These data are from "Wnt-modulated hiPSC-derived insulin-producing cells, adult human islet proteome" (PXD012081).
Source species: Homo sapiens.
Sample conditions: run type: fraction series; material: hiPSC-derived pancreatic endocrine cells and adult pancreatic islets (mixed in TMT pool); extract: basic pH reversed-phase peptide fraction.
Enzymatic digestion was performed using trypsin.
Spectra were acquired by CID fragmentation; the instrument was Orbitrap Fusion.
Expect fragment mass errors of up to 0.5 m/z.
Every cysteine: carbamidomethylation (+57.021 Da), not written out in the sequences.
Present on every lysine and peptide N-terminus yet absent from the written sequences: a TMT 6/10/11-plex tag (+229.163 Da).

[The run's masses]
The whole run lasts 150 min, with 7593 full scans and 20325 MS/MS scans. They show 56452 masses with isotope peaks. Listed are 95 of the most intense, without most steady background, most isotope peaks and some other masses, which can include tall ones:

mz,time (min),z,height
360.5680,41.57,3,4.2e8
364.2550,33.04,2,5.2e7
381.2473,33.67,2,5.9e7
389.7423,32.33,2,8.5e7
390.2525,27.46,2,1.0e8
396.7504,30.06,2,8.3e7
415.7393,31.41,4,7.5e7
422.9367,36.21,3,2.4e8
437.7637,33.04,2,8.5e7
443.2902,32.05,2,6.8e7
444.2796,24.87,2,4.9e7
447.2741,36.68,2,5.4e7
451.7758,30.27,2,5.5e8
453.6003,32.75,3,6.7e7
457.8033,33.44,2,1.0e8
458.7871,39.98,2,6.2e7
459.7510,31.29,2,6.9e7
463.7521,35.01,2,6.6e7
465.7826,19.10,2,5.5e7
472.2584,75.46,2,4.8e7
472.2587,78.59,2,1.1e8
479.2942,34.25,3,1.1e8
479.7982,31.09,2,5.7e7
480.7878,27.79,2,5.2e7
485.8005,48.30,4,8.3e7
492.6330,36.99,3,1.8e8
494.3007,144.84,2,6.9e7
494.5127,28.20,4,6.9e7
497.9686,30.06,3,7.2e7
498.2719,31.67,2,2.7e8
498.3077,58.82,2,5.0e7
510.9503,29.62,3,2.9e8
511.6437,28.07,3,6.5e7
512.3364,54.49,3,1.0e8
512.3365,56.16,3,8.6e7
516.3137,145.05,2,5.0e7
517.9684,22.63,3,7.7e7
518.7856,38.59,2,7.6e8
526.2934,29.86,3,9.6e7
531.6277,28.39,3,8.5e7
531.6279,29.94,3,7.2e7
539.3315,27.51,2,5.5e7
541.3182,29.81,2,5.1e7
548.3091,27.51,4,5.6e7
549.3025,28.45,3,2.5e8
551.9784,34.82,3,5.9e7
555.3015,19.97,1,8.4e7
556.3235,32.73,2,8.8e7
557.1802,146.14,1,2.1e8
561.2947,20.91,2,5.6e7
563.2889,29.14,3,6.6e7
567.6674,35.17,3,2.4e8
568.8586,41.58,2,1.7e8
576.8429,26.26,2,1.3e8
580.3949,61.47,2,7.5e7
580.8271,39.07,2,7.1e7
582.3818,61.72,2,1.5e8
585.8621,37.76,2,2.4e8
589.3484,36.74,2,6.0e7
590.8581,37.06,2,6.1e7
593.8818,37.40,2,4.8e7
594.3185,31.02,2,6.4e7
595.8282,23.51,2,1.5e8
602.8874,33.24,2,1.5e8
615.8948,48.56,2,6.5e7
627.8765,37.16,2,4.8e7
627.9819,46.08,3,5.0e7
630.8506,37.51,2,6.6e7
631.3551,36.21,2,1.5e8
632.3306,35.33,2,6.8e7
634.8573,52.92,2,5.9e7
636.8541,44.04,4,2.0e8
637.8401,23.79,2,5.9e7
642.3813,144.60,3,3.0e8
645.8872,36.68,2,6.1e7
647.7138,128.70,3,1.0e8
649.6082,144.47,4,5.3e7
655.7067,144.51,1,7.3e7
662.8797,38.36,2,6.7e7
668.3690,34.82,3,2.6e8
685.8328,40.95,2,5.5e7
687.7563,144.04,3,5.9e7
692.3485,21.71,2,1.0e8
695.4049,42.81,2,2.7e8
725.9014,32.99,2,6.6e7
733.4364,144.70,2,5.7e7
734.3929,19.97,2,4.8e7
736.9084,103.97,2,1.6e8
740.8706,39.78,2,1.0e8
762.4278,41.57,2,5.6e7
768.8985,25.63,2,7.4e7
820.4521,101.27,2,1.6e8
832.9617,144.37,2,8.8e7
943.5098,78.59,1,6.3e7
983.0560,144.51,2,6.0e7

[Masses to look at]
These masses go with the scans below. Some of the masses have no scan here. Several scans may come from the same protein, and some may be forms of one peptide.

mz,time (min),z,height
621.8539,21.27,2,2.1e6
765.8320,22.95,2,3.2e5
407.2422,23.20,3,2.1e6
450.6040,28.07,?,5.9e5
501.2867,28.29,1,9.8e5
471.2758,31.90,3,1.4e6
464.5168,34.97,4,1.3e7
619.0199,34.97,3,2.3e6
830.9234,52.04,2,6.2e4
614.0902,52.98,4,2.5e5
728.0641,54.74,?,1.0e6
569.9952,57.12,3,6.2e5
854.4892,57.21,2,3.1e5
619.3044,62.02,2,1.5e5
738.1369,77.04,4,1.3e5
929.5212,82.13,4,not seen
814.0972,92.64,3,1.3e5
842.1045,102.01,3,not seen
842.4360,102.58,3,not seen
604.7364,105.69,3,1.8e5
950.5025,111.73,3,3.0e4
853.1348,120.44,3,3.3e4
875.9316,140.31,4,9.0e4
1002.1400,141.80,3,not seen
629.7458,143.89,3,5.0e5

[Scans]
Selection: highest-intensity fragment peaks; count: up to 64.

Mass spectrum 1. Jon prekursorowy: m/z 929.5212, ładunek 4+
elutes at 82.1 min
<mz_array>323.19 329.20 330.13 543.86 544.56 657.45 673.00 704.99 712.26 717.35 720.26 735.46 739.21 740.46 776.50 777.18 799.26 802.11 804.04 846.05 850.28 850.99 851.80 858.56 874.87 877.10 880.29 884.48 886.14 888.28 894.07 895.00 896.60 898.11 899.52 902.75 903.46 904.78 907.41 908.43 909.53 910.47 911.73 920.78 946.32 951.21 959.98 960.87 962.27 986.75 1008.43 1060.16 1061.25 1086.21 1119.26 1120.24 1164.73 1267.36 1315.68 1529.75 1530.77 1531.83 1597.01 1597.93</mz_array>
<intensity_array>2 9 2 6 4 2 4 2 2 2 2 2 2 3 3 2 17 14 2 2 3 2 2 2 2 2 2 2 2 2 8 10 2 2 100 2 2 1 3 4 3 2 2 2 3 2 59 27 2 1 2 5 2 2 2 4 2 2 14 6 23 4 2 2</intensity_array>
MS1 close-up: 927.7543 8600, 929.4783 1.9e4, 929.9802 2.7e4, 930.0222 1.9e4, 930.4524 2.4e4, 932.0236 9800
Ranked matches:
- KLQQQQQQQPPQPPPPPPQPPQPQPGPLR	60%
Identified fragments:
y10++	543.86
b9++	799.26
y15++	802.11
b12++	959.98
y20++	1060.16
b19++	1315.68
b9	1597.01
b9 iso1	1597.93

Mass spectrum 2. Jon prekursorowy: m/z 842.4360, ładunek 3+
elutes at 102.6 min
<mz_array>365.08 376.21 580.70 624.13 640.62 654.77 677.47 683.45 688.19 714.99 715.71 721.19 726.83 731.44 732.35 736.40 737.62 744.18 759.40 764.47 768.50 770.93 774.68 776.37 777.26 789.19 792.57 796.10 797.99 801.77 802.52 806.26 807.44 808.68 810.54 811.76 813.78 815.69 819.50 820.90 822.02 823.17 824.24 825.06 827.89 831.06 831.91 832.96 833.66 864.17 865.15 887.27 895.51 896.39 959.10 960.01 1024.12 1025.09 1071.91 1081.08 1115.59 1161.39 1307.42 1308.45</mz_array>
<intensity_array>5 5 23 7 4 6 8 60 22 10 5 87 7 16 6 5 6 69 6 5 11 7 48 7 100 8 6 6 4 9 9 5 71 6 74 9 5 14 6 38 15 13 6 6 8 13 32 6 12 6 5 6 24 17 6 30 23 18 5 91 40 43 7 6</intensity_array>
Ranked matches:
- TEDNKLSQSSIQQ[+0.9840]ELCVS	65%
- TEDNKLSQSSIQ[+0.9840]QELCVS	10%
- TEDNKLSQSSIQQELCVS at M+1	10%
Identified fragments, assuming the first:
y3	365.08
b6++	580.70
b8++	688.19
b9++	731.44
y6	736.40
b10++	774.68
b11++	831.91
b12++	895.51
b13++	960.01
b15++	1081.08
b16++	1161.39

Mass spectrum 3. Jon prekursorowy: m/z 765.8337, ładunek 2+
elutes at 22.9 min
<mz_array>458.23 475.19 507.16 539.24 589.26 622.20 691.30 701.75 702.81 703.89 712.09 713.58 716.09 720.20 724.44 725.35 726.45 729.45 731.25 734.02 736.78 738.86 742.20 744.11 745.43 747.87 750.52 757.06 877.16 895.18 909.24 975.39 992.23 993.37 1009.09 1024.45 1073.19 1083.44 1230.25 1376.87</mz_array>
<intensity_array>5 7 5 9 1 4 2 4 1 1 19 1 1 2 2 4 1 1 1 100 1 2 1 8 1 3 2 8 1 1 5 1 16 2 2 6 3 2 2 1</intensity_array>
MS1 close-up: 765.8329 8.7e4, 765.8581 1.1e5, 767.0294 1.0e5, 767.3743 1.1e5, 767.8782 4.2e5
Ranked matches:
- IDMSSNN[+0.9840]GCM[+15.9949]R	30%
Identified fragments:
b2	458.23
y4	539.24
parent-H2O++	757.06
b7	992.23
b7 iso1	993.37
y9	1073.19

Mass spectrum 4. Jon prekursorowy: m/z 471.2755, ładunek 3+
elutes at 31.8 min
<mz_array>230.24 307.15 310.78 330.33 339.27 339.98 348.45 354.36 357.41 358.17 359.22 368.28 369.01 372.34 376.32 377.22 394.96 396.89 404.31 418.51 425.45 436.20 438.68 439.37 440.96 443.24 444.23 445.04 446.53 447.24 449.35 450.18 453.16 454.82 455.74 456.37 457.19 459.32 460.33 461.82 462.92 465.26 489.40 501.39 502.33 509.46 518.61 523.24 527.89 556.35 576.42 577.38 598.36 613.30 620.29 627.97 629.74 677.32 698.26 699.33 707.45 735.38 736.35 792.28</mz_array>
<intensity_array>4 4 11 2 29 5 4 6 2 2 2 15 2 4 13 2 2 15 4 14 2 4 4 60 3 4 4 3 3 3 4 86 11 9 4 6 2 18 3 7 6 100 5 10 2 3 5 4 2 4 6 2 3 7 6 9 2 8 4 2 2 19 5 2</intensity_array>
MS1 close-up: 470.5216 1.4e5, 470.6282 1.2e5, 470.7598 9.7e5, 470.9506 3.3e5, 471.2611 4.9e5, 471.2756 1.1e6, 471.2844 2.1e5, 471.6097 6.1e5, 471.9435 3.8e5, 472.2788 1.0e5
Ranked matches:
- ASLPHGPM[+15.9949]K	99%
Identified fragments:
y3++	310.78
y4++	339.27
b5++	368.28
y1	376.32
y1 iso1	377.22
b6++	396.89
parent-H2O+++	465.26
b3	501.39
b3 iso1	502.33
y2	523.24
y8++	556.35
b4	598.36
y3	620.29
y4	677.32
b5	735.38
b5 iso1	736.35

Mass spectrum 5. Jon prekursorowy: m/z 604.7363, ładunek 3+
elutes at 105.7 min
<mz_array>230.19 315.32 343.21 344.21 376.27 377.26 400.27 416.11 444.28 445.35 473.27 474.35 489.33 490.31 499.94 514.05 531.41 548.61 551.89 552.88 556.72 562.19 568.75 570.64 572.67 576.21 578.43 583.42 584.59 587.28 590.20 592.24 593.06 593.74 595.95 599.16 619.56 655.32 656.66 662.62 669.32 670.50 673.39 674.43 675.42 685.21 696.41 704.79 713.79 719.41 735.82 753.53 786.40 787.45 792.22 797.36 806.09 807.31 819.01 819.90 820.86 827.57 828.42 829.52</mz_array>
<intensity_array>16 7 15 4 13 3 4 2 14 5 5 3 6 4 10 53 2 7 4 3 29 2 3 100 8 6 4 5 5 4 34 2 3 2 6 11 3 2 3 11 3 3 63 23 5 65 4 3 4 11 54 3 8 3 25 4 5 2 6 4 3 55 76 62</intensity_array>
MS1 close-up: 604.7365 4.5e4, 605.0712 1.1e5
Ranked matches:
- ITPQKLPSLK	99%
Identified fragments:
a1	315.32
b1	343.21
y1	376.27
y1 iso1	377.26
b2	444.28
b2 iso1	445.35
y2	489.33
b5++	514.05
b6++	570.64
y6++	572.67
b8++	662.62
b4	669.32
y4	673.39
y4 iso1	674.43
y8++	685.21
b9++	719.41
y9++	735.82
y5	786.40
y5 iso1	787.45

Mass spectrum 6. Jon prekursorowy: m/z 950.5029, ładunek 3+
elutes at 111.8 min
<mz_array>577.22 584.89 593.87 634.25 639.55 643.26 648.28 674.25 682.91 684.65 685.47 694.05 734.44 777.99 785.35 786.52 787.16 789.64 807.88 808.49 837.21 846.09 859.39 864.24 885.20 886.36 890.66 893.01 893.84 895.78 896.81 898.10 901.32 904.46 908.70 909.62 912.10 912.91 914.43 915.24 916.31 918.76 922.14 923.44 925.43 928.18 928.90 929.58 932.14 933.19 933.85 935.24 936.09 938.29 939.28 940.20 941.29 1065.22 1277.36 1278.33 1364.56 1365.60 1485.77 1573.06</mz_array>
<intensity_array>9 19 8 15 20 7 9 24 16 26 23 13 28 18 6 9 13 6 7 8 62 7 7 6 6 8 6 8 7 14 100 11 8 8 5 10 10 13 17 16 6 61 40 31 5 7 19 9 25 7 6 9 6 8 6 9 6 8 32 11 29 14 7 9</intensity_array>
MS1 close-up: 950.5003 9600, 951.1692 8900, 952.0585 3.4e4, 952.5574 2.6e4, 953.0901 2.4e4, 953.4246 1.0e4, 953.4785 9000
Ranked matches:
- IGHTGYLNTVTVSPDGSLCASGGK	90%
Identified fragments:
y4	577.22
b9++	593.87
y11++	639.55
b10++	643.26
y5	648.28
y12++	682.91
b11++	694.05
b12-H2O++	734.44
b13-H2O++	777.99
b13++	787.16
y6	808.49
b15++	893.01
y7-NH3	904.46
y17++	940.20
y11	1277.36
y11 iso1	1278.33
y12	1364.56
y12 iso1	1365.60
b12	1485.77
b13	1573.06

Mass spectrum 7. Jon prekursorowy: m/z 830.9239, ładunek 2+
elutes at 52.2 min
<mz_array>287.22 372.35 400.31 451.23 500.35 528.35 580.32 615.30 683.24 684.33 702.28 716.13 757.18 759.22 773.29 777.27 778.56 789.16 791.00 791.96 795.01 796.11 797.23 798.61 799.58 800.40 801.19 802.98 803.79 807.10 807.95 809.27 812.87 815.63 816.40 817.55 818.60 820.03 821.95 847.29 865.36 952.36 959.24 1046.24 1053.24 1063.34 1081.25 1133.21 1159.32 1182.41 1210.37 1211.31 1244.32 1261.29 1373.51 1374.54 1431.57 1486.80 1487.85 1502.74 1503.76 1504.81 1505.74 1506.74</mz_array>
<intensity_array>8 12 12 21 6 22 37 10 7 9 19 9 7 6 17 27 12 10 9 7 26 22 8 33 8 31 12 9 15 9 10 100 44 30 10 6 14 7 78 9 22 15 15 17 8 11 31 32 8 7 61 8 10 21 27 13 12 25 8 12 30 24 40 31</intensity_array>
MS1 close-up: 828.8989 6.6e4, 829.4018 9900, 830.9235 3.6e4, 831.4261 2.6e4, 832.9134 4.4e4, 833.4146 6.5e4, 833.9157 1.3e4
Ranked matches:
- GLQSSYSEEYLR	99%
Identified fragments:
b1	287.22
a2	372.35
b2	400.31
y3	451.23
a3	500.35
b3	528.35
y4	580.32
b4	615.30
b5-H2O	684.33
b5	702.28
parent-H2O++	821.95
b6-H2O	847.29
b6	865.36
b7	952.36
y7	959.24
y8	1046.24
b8-H2O	1063.34
b8	1081.25
y9	1133.21
a9	1182.41
b9	1210.37
b9 iso1	1211.31
y10	1261.29
b10	1373.51
b11	1486.80
b11 iso1	1487.85

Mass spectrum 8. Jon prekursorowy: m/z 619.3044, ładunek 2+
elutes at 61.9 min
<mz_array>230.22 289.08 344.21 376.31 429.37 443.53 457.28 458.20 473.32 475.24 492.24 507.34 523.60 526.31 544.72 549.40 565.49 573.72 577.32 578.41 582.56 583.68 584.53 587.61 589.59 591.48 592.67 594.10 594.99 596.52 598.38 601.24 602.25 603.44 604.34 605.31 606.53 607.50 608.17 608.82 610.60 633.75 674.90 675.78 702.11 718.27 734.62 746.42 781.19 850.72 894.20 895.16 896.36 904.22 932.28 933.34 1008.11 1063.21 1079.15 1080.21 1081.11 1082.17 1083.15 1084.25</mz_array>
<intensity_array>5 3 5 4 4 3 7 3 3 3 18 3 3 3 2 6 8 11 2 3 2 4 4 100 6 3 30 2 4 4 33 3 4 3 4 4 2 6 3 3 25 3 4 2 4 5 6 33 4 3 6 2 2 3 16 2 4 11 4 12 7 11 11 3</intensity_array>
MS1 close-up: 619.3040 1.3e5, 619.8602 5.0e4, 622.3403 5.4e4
Ranked matches:
- NLCEWMR	98%
Identified fragments:
y2-NH3	289.08
b1	344.21
a2	429.37
b2	457.28
b2 iso1	458.20
y3-NH3	475.24
y3	492.24
b4	746.42
y5	781.19
y6	894.20
y6 iso1	895.16
b5	932.28
b5 iso1	933.34
b6	1063.21

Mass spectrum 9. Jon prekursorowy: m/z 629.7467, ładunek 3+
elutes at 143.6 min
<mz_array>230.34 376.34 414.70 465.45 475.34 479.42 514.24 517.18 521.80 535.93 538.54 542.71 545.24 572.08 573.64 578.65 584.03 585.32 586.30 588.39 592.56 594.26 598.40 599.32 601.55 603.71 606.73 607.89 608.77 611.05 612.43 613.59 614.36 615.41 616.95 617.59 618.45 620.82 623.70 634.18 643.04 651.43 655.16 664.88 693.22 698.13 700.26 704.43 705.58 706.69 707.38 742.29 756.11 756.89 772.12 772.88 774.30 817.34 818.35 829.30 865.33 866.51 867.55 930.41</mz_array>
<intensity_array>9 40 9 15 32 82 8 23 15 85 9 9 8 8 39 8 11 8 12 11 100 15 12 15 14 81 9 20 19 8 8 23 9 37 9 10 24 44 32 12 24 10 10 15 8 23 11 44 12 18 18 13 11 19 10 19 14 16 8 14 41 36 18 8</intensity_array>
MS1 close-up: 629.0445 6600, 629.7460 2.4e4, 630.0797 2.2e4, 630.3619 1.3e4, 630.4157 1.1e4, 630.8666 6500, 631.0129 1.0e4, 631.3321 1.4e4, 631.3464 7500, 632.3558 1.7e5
Ranked matches:
- KIQEILTQVK	99%
Identified fragments:
y1	376.34
y2	475.34
b4++	479.42
b5++	535.93
b6++	592.56
y3	603.71
parent-H2O+++	623.70
b7++	643.04
y4	704.43
y4 iso1	705.58
b9++	756.89

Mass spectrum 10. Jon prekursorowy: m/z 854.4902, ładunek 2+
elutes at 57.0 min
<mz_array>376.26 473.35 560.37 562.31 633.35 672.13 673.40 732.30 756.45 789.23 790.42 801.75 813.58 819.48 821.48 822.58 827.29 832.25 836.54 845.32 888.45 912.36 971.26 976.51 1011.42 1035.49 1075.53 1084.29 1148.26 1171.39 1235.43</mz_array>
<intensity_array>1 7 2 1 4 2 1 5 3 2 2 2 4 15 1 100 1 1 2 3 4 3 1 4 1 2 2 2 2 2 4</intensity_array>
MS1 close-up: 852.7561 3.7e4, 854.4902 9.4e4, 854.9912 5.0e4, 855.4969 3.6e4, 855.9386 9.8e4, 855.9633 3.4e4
Ranked matches:
- SGSTAVGVM[+15.9949]ISPK	99%
Identified fragments:
y1	376.26
y2	473.35
y3	560.37
b5	633.35
y4	673.40
b6	732.30
b7	789.23
parent-H2O++	845.32
b8	888.45
y7	976.51
b9	1035.49
b11	1235.43

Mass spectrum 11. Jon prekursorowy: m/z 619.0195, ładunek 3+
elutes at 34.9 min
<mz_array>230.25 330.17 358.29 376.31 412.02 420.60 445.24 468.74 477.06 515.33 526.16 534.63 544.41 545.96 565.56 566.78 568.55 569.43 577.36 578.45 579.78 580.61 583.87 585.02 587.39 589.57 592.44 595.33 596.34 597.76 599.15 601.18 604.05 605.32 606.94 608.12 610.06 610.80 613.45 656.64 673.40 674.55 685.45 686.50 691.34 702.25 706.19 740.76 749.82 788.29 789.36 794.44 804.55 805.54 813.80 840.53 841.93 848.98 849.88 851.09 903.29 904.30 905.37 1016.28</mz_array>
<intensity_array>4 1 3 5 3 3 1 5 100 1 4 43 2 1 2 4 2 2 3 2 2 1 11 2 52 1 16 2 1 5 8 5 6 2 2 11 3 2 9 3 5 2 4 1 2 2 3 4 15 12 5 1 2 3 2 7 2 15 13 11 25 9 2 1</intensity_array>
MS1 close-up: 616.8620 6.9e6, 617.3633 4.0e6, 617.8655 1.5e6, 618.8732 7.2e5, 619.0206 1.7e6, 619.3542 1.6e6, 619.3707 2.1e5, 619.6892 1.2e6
Ranked matches:
- QSVEN[+0.9840]DIHGLRK	99%
Identified fragments:
y1	376.31
y6++	477.06
y7++	534.63
b3	544.41
b8++	577.36
b4	673.40
b4 iso1	674.55
y4-NH3	685.45
y4-NH3 iso1	686.50
y10++	706.19
y11++	749.82
b5	788.29
b5 iso1	789.36
b6	903.29
b6 iso1	904.30

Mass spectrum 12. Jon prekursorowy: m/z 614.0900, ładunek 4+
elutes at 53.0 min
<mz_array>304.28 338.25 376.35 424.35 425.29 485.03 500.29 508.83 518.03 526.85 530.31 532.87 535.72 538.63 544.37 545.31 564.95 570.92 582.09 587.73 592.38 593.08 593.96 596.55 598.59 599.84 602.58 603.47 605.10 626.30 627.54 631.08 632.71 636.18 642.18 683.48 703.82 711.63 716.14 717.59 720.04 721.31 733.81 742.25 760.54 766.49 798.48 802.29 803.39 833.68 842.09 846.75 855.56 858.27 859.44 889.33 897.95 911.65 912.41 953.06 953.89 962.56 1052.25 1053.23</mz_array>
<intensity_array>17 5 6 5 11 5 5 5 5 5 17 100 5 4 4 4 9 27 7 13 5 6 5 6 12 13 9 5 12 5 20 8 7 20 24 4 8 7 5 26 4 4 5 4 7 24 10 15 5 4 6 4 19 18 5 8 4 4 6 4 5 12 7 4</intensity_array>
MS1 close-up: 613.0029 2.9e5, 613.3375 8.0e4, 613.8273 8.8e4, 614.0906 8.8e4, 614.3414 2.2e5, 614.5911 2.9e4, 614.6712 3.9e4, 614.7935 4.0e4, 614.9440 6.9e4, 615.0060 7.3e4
Ranked matches:
- DKSPVREPIDNLTPEER	98%
Identified fragments:
y2	304.28
y4	530.31
b10+++	532.87
b11+++	570.92
y10++	592.38
y5	631.08
b7++ or b13-H2O+++	636.18
b13+++	642.18
y16+++	703.82
b15+++	717.59
b10++	798.48
b11++	855.56
y7	858.27
y7 iso1	859.44
b13++	962.56

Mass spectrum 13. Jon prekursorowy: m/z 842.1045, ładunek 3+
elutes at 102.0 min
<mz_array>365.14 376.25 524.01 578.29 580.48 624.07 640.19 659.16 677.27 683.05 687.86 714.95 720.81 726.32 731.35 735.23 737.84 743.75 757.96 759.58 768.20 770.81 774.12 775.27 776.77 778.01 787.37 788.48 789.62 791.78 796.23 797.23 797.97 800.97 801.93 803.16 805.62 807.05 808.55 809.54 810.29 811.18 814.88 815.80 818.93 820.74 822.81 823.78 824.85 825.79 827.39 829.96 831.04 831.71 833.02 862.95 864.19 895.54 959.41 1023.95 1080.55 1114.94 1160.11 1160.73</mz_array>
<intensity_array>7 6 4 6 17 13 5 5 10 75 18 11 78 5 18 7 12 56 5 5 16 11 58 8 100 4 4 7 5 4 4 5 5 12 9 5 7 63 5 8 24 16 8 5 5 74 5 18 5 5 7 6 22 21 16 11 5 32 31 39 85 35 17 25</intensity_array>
Ranked matches:
- TEDNKLSQSSIQQELCVS	99%
Identified fragments:
y3	365.14
b6++	580.48
b7++	624.07
b8++	687.86
b9++	731.35
y6	735.23
b11++	831.71
b12++	895.54
b13++	959.41
b14++	1023.95
b15++	1080.55
b16++	1160.73

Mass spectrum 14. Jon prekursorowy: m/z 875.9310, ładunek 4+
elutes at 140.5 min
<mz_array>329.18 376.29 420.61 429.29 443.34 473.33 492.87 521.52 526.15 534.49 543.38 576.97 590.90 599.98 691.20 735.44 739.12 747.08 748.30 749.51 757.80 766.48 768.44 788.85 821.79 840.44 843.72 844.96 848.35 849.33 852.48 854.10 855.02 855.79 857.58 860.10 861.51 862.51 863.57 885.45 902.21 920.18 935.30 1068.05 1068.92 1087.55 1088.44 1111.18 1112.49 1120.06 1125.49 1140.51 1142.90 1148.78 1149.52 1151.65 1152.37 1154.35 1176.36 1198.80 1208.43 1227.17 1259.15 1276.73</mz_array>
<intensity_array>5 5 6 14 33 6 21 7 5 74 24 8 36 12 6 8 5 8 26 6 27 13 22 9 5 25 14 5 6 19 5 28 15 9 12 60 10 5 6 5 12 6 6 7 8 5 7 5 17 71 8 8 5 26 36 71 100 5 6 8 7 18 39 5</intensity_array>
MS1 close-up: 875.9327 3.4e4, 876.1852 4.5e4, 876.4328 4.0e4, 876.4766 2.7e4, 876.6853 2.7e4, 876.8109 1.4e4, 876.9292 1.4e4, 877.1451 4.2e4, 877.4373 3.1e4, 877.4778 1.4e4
Ranked matches:
- FLSNGHVTIPGQQDKDM[+15.9949]FQETM[+15.9949]EAMR	50%
- FLSNGHVTIPGQQDKDM[+15.9949]FQETMEAM[+15.9949]R	25%
- FLSNGHVTIPGQQDKDMFQETM[+15.9949]EAM[+15.9949]R	15%
Localization is not certain.
Identified fragments, assuming the first:
b6++	443.34
b7++	492.87
b8++	543.38
b9++	599.98
b4	691.20
b5	748.30
y17+++	768.44
a6	857.58
b6	885.45
y9-H2O	1140.51
y17++	1152.37
b9	1198.80
y19++	1259.15

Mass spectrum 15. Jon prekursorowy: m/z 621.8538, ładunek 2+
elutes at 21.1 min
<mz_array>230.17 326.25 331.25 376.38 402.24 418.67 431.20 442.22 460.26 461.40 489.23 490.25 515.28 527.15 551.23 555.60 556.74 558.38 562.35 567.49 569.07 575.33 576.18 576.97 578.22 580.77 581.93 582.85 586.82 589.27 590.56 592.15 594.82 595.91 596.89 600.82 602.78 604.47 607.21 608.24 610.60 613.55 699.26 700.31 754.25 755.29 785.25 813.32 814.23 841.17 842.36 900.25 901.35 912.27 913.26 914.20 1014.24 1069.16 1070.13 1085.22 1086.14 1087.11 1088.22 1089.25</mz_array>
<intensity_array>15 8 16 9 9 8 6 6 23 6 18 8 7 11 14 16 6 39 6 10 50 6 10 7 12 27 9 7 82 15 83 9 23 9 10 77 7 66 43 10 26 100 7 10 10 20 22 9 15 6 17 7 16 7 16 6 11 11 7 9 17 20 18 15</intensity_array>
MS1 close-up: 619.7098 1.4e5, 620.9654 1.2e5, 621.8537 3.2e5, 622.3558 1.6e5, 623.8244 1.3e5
Ranked matches:
- TASPINSPAR	99%
Identified fragments:
y3-NH3	326.25
b1	331.25
b2	402.24
b3	489.23
a4	558.38
b5	699.26
y7	754.25
b6	813.32

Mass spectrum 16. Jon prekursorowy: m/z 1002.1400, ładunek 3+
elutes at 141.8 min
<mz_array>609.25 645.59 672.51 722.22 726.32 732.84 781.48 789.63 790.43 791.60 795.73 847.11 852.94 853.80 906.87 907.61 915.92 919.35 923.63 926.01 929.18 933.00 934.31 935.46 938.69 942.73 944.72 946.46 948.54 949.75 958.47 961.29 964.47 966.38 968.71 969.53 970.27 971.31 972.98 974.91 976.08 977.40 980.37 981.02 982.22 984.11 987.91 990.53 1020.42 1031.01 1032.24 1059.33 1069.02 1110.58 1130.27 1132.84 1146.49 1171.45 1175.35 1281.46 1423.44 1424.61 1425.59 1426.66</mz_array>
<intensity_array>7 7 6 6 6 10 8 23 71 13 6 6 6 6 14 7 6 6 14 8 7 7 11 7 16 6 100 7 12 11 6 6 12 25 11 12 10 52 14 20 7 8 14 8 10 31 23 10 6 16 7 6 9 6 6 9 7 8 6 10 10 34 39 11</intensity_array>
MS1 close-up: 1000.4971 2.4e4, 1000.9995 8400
Ranked matches: unknown

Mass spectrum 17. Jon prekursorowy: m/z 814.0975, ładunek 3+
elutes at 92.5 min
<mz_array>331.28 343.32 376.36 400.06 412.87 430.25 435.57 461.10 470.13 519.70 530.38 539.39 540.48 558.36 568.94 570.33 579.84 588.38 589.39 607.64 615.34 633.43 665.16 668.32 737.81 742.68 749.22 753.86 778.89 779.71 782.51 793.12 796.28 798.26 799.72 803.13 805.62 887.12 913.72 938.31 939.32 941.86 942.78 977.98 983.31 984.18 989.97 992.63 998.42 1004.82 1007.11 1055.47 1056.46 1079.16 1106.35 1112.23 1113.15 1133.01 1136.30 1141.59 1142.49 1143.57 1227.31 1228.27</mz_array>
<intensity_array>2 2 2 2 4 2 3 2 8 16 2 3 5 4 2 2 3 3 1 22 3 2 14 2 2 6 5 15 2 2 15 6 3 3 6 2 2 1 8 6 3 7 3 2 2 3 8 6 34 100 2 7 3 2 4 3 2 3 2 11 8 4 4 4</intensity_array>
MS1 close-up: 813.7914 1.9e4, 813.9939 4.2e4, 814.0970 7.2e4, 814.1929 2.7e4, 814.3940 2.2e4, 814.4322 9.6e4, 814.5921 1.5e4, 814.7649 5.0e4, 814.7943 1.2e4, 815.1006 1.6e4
Ranked matches:
- TVQGPPTSDDIFEREYK	99%
Identified fragments:
b2	430.25
a3	530.38
y2	539.39
b3	558.36
y7++	607.64
b4	615.34
y8++	665.16
y3	668.32
y13++	913.72
y16++	1055.47

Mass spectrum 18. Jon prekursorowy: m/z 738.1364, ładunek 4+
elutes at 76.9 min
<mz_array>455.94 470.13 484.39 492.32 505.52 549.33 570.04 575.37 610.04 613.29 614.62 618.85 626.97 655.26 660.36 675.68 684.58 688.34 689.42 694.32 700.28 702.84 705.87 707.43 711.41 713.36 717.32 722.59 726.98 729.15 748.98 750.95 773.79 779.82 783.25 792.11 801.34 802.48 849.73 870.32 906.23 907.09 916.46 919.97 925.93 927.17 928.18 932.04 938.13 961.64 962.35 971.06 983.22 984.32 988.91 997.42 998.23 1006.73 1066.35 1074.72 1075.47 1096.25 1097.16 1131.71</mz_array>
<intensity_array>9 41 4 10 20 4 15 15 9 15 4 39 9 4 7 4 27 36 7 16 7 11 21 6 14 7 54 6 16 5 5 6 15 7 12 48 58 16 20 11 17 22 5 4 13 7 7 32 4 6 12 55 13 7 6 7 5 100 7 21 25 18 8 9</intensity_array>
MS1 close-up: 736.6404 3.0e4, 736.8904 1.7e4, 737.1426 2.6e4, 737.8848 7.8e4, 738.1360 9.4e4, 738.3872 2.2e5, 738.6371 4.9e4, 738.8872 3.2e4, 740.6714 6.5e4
Ranked matches:
- GQCIIHAENDEKPEGLSPNLNR	99%
Identified fragments:
b6++	470.13
b7++	505.52
b8++	570.04
b3	575.37
y5	613.29
b12+++	618.85
b9++	626.97
b10++	684.58
b4	688.34
b4 iso1	689.42
b14+++	694.32
y6	700.28
y17+++	717.32
y12++	792.11
b5	801.34
b5 iso1	802.48
y13++	849.73
y8	870.32
b21+++	925.93
y15++	971.06
y16++	1006.73
y17++	1075.47
y18++	1131.71

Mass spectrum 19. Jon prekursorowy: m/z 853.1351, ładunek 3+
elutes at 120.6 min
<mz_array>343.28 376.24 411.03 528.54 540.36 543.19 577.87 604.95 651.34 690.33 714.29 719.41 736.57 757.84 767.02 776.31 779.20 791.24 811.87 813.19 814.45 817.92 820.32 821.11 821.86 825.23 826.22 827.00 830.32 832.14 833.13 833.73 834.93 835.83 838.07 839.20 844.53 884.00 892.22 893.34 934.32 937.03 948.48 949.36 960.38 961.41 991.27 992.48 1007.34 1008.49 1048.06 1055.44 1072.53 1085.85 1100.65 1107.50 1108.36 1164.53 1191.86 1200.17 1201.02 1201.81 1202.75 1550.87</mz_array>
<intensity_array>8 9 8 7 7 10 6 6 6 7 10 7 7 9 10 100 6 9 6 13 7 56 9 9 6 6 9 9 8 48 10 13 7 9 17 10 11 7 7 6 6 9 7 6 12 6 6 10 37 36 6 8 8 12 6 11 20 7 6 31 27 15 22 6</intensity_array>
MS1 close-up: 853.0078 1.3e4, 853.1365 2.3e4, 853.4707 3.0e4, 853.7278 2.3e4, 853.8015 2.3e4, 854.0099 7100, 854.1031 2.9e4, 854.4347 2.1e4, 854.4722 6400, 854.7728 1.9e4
Ranked matches:
- IAEFTTN[+0.9840]LTEEEEKSK	95%
Identified fragments:
b1	343.28
y1	376.24
y3++	411.03
b3	543.19
b4	690.33
y8++	719.41
y9-H2O++	767.02
y9++	776.31
b5	791.24
y3	820.32
y10++	833.73
y11++	884.00
b7	1007.34
b14++	1048.06
y14++	1072.53
y15++	1108.36
y9	1550.87

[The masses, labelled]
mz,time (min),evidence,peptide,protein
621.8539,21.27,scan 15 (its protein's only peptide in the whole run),TASPINSPAR,FSD1 (rests on one peptide)
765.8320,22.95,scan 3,IDMSSNN[+0.9840]GCM[+15.9949]R (only a guess),"EPRS1, if the peptide is right"
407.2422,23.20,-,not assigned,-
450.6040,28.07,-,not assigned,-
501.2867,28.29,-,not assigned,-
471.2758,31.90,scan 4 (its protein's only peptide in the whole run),ASLPHGPM[+15.9949]K,HYCC1 (rests on one peptide)
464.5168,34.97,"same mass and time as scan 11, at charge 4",QSVEN[+0.9840]DIHGLRK,KRT18 (or a close relative)
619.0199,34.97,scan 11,QSVEN[+0.9840]DIHGLRK,KRT18 (or a close relative)
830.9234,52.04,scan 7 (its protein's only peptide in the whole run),GLQSSYSEEYLR,STRA6 (rests on one peptide)
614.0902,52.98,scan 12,DKSPVREPIDNLTPEER,RBM39
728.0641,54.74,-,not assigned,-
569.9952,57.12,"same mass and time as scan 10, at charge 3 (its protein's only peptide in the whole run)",SGSTAVGVM[+15.9949]ISPK,PPM1B (rests on one peptide)
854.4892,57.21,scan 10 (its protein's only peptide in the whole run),SGSTAVGVM[+15.9949]ISPK,PPM1B (rests on one peptide)
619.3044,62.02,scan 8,NLCEWMR,CDX2
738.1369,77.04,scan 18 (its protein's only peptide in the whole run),GQCIIHAENDEKPEGLSPNLNR,AFP (rests on one peptide)
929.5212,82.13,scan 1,KLQQQQQQQPPQPPPPPPQPPQPQPGPLR (uncertain),"CDX2, if the peptide is right"
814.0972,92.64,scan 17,TVQGPPTSDDIFEREYK,OAT
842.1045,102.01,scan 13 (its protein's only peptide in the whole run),TEDNKLSQSSIQQELCVS,ZC3H13 (rests on one peptide)
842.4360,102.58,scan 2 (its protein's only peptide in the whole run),TEDNKLSQSSIQQ[+0.9840]ELCVS (modification uncertain),ZC3H13 (rests on one peptide)
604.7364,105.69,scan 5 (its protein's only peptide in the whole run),ITPQKLPSLK,AP3M1 (rests on one peptide)
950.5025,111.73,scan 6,IGHTGYLNTVTVSPDGSLCASGGK,RACK1
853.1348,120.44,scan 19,IAEFTTN[+0.9840]LTEEEEKSK,MYH9
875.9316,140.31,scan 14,FLSNGHVTIPGQQDKDM[+15.9949]FQETM[+15.9949]EAMR (site uncertain),MYH9
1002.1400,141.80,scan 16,not assigned,-
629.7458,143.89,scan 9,KIQEILTQVK,IGF2BP3

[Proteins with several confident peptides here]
- Scans 14 and 19: 2 peptides of Myosin-9 (MYH9, P35579). These scans cover residues 302-327 and 1001-1016 of its 1960 residues.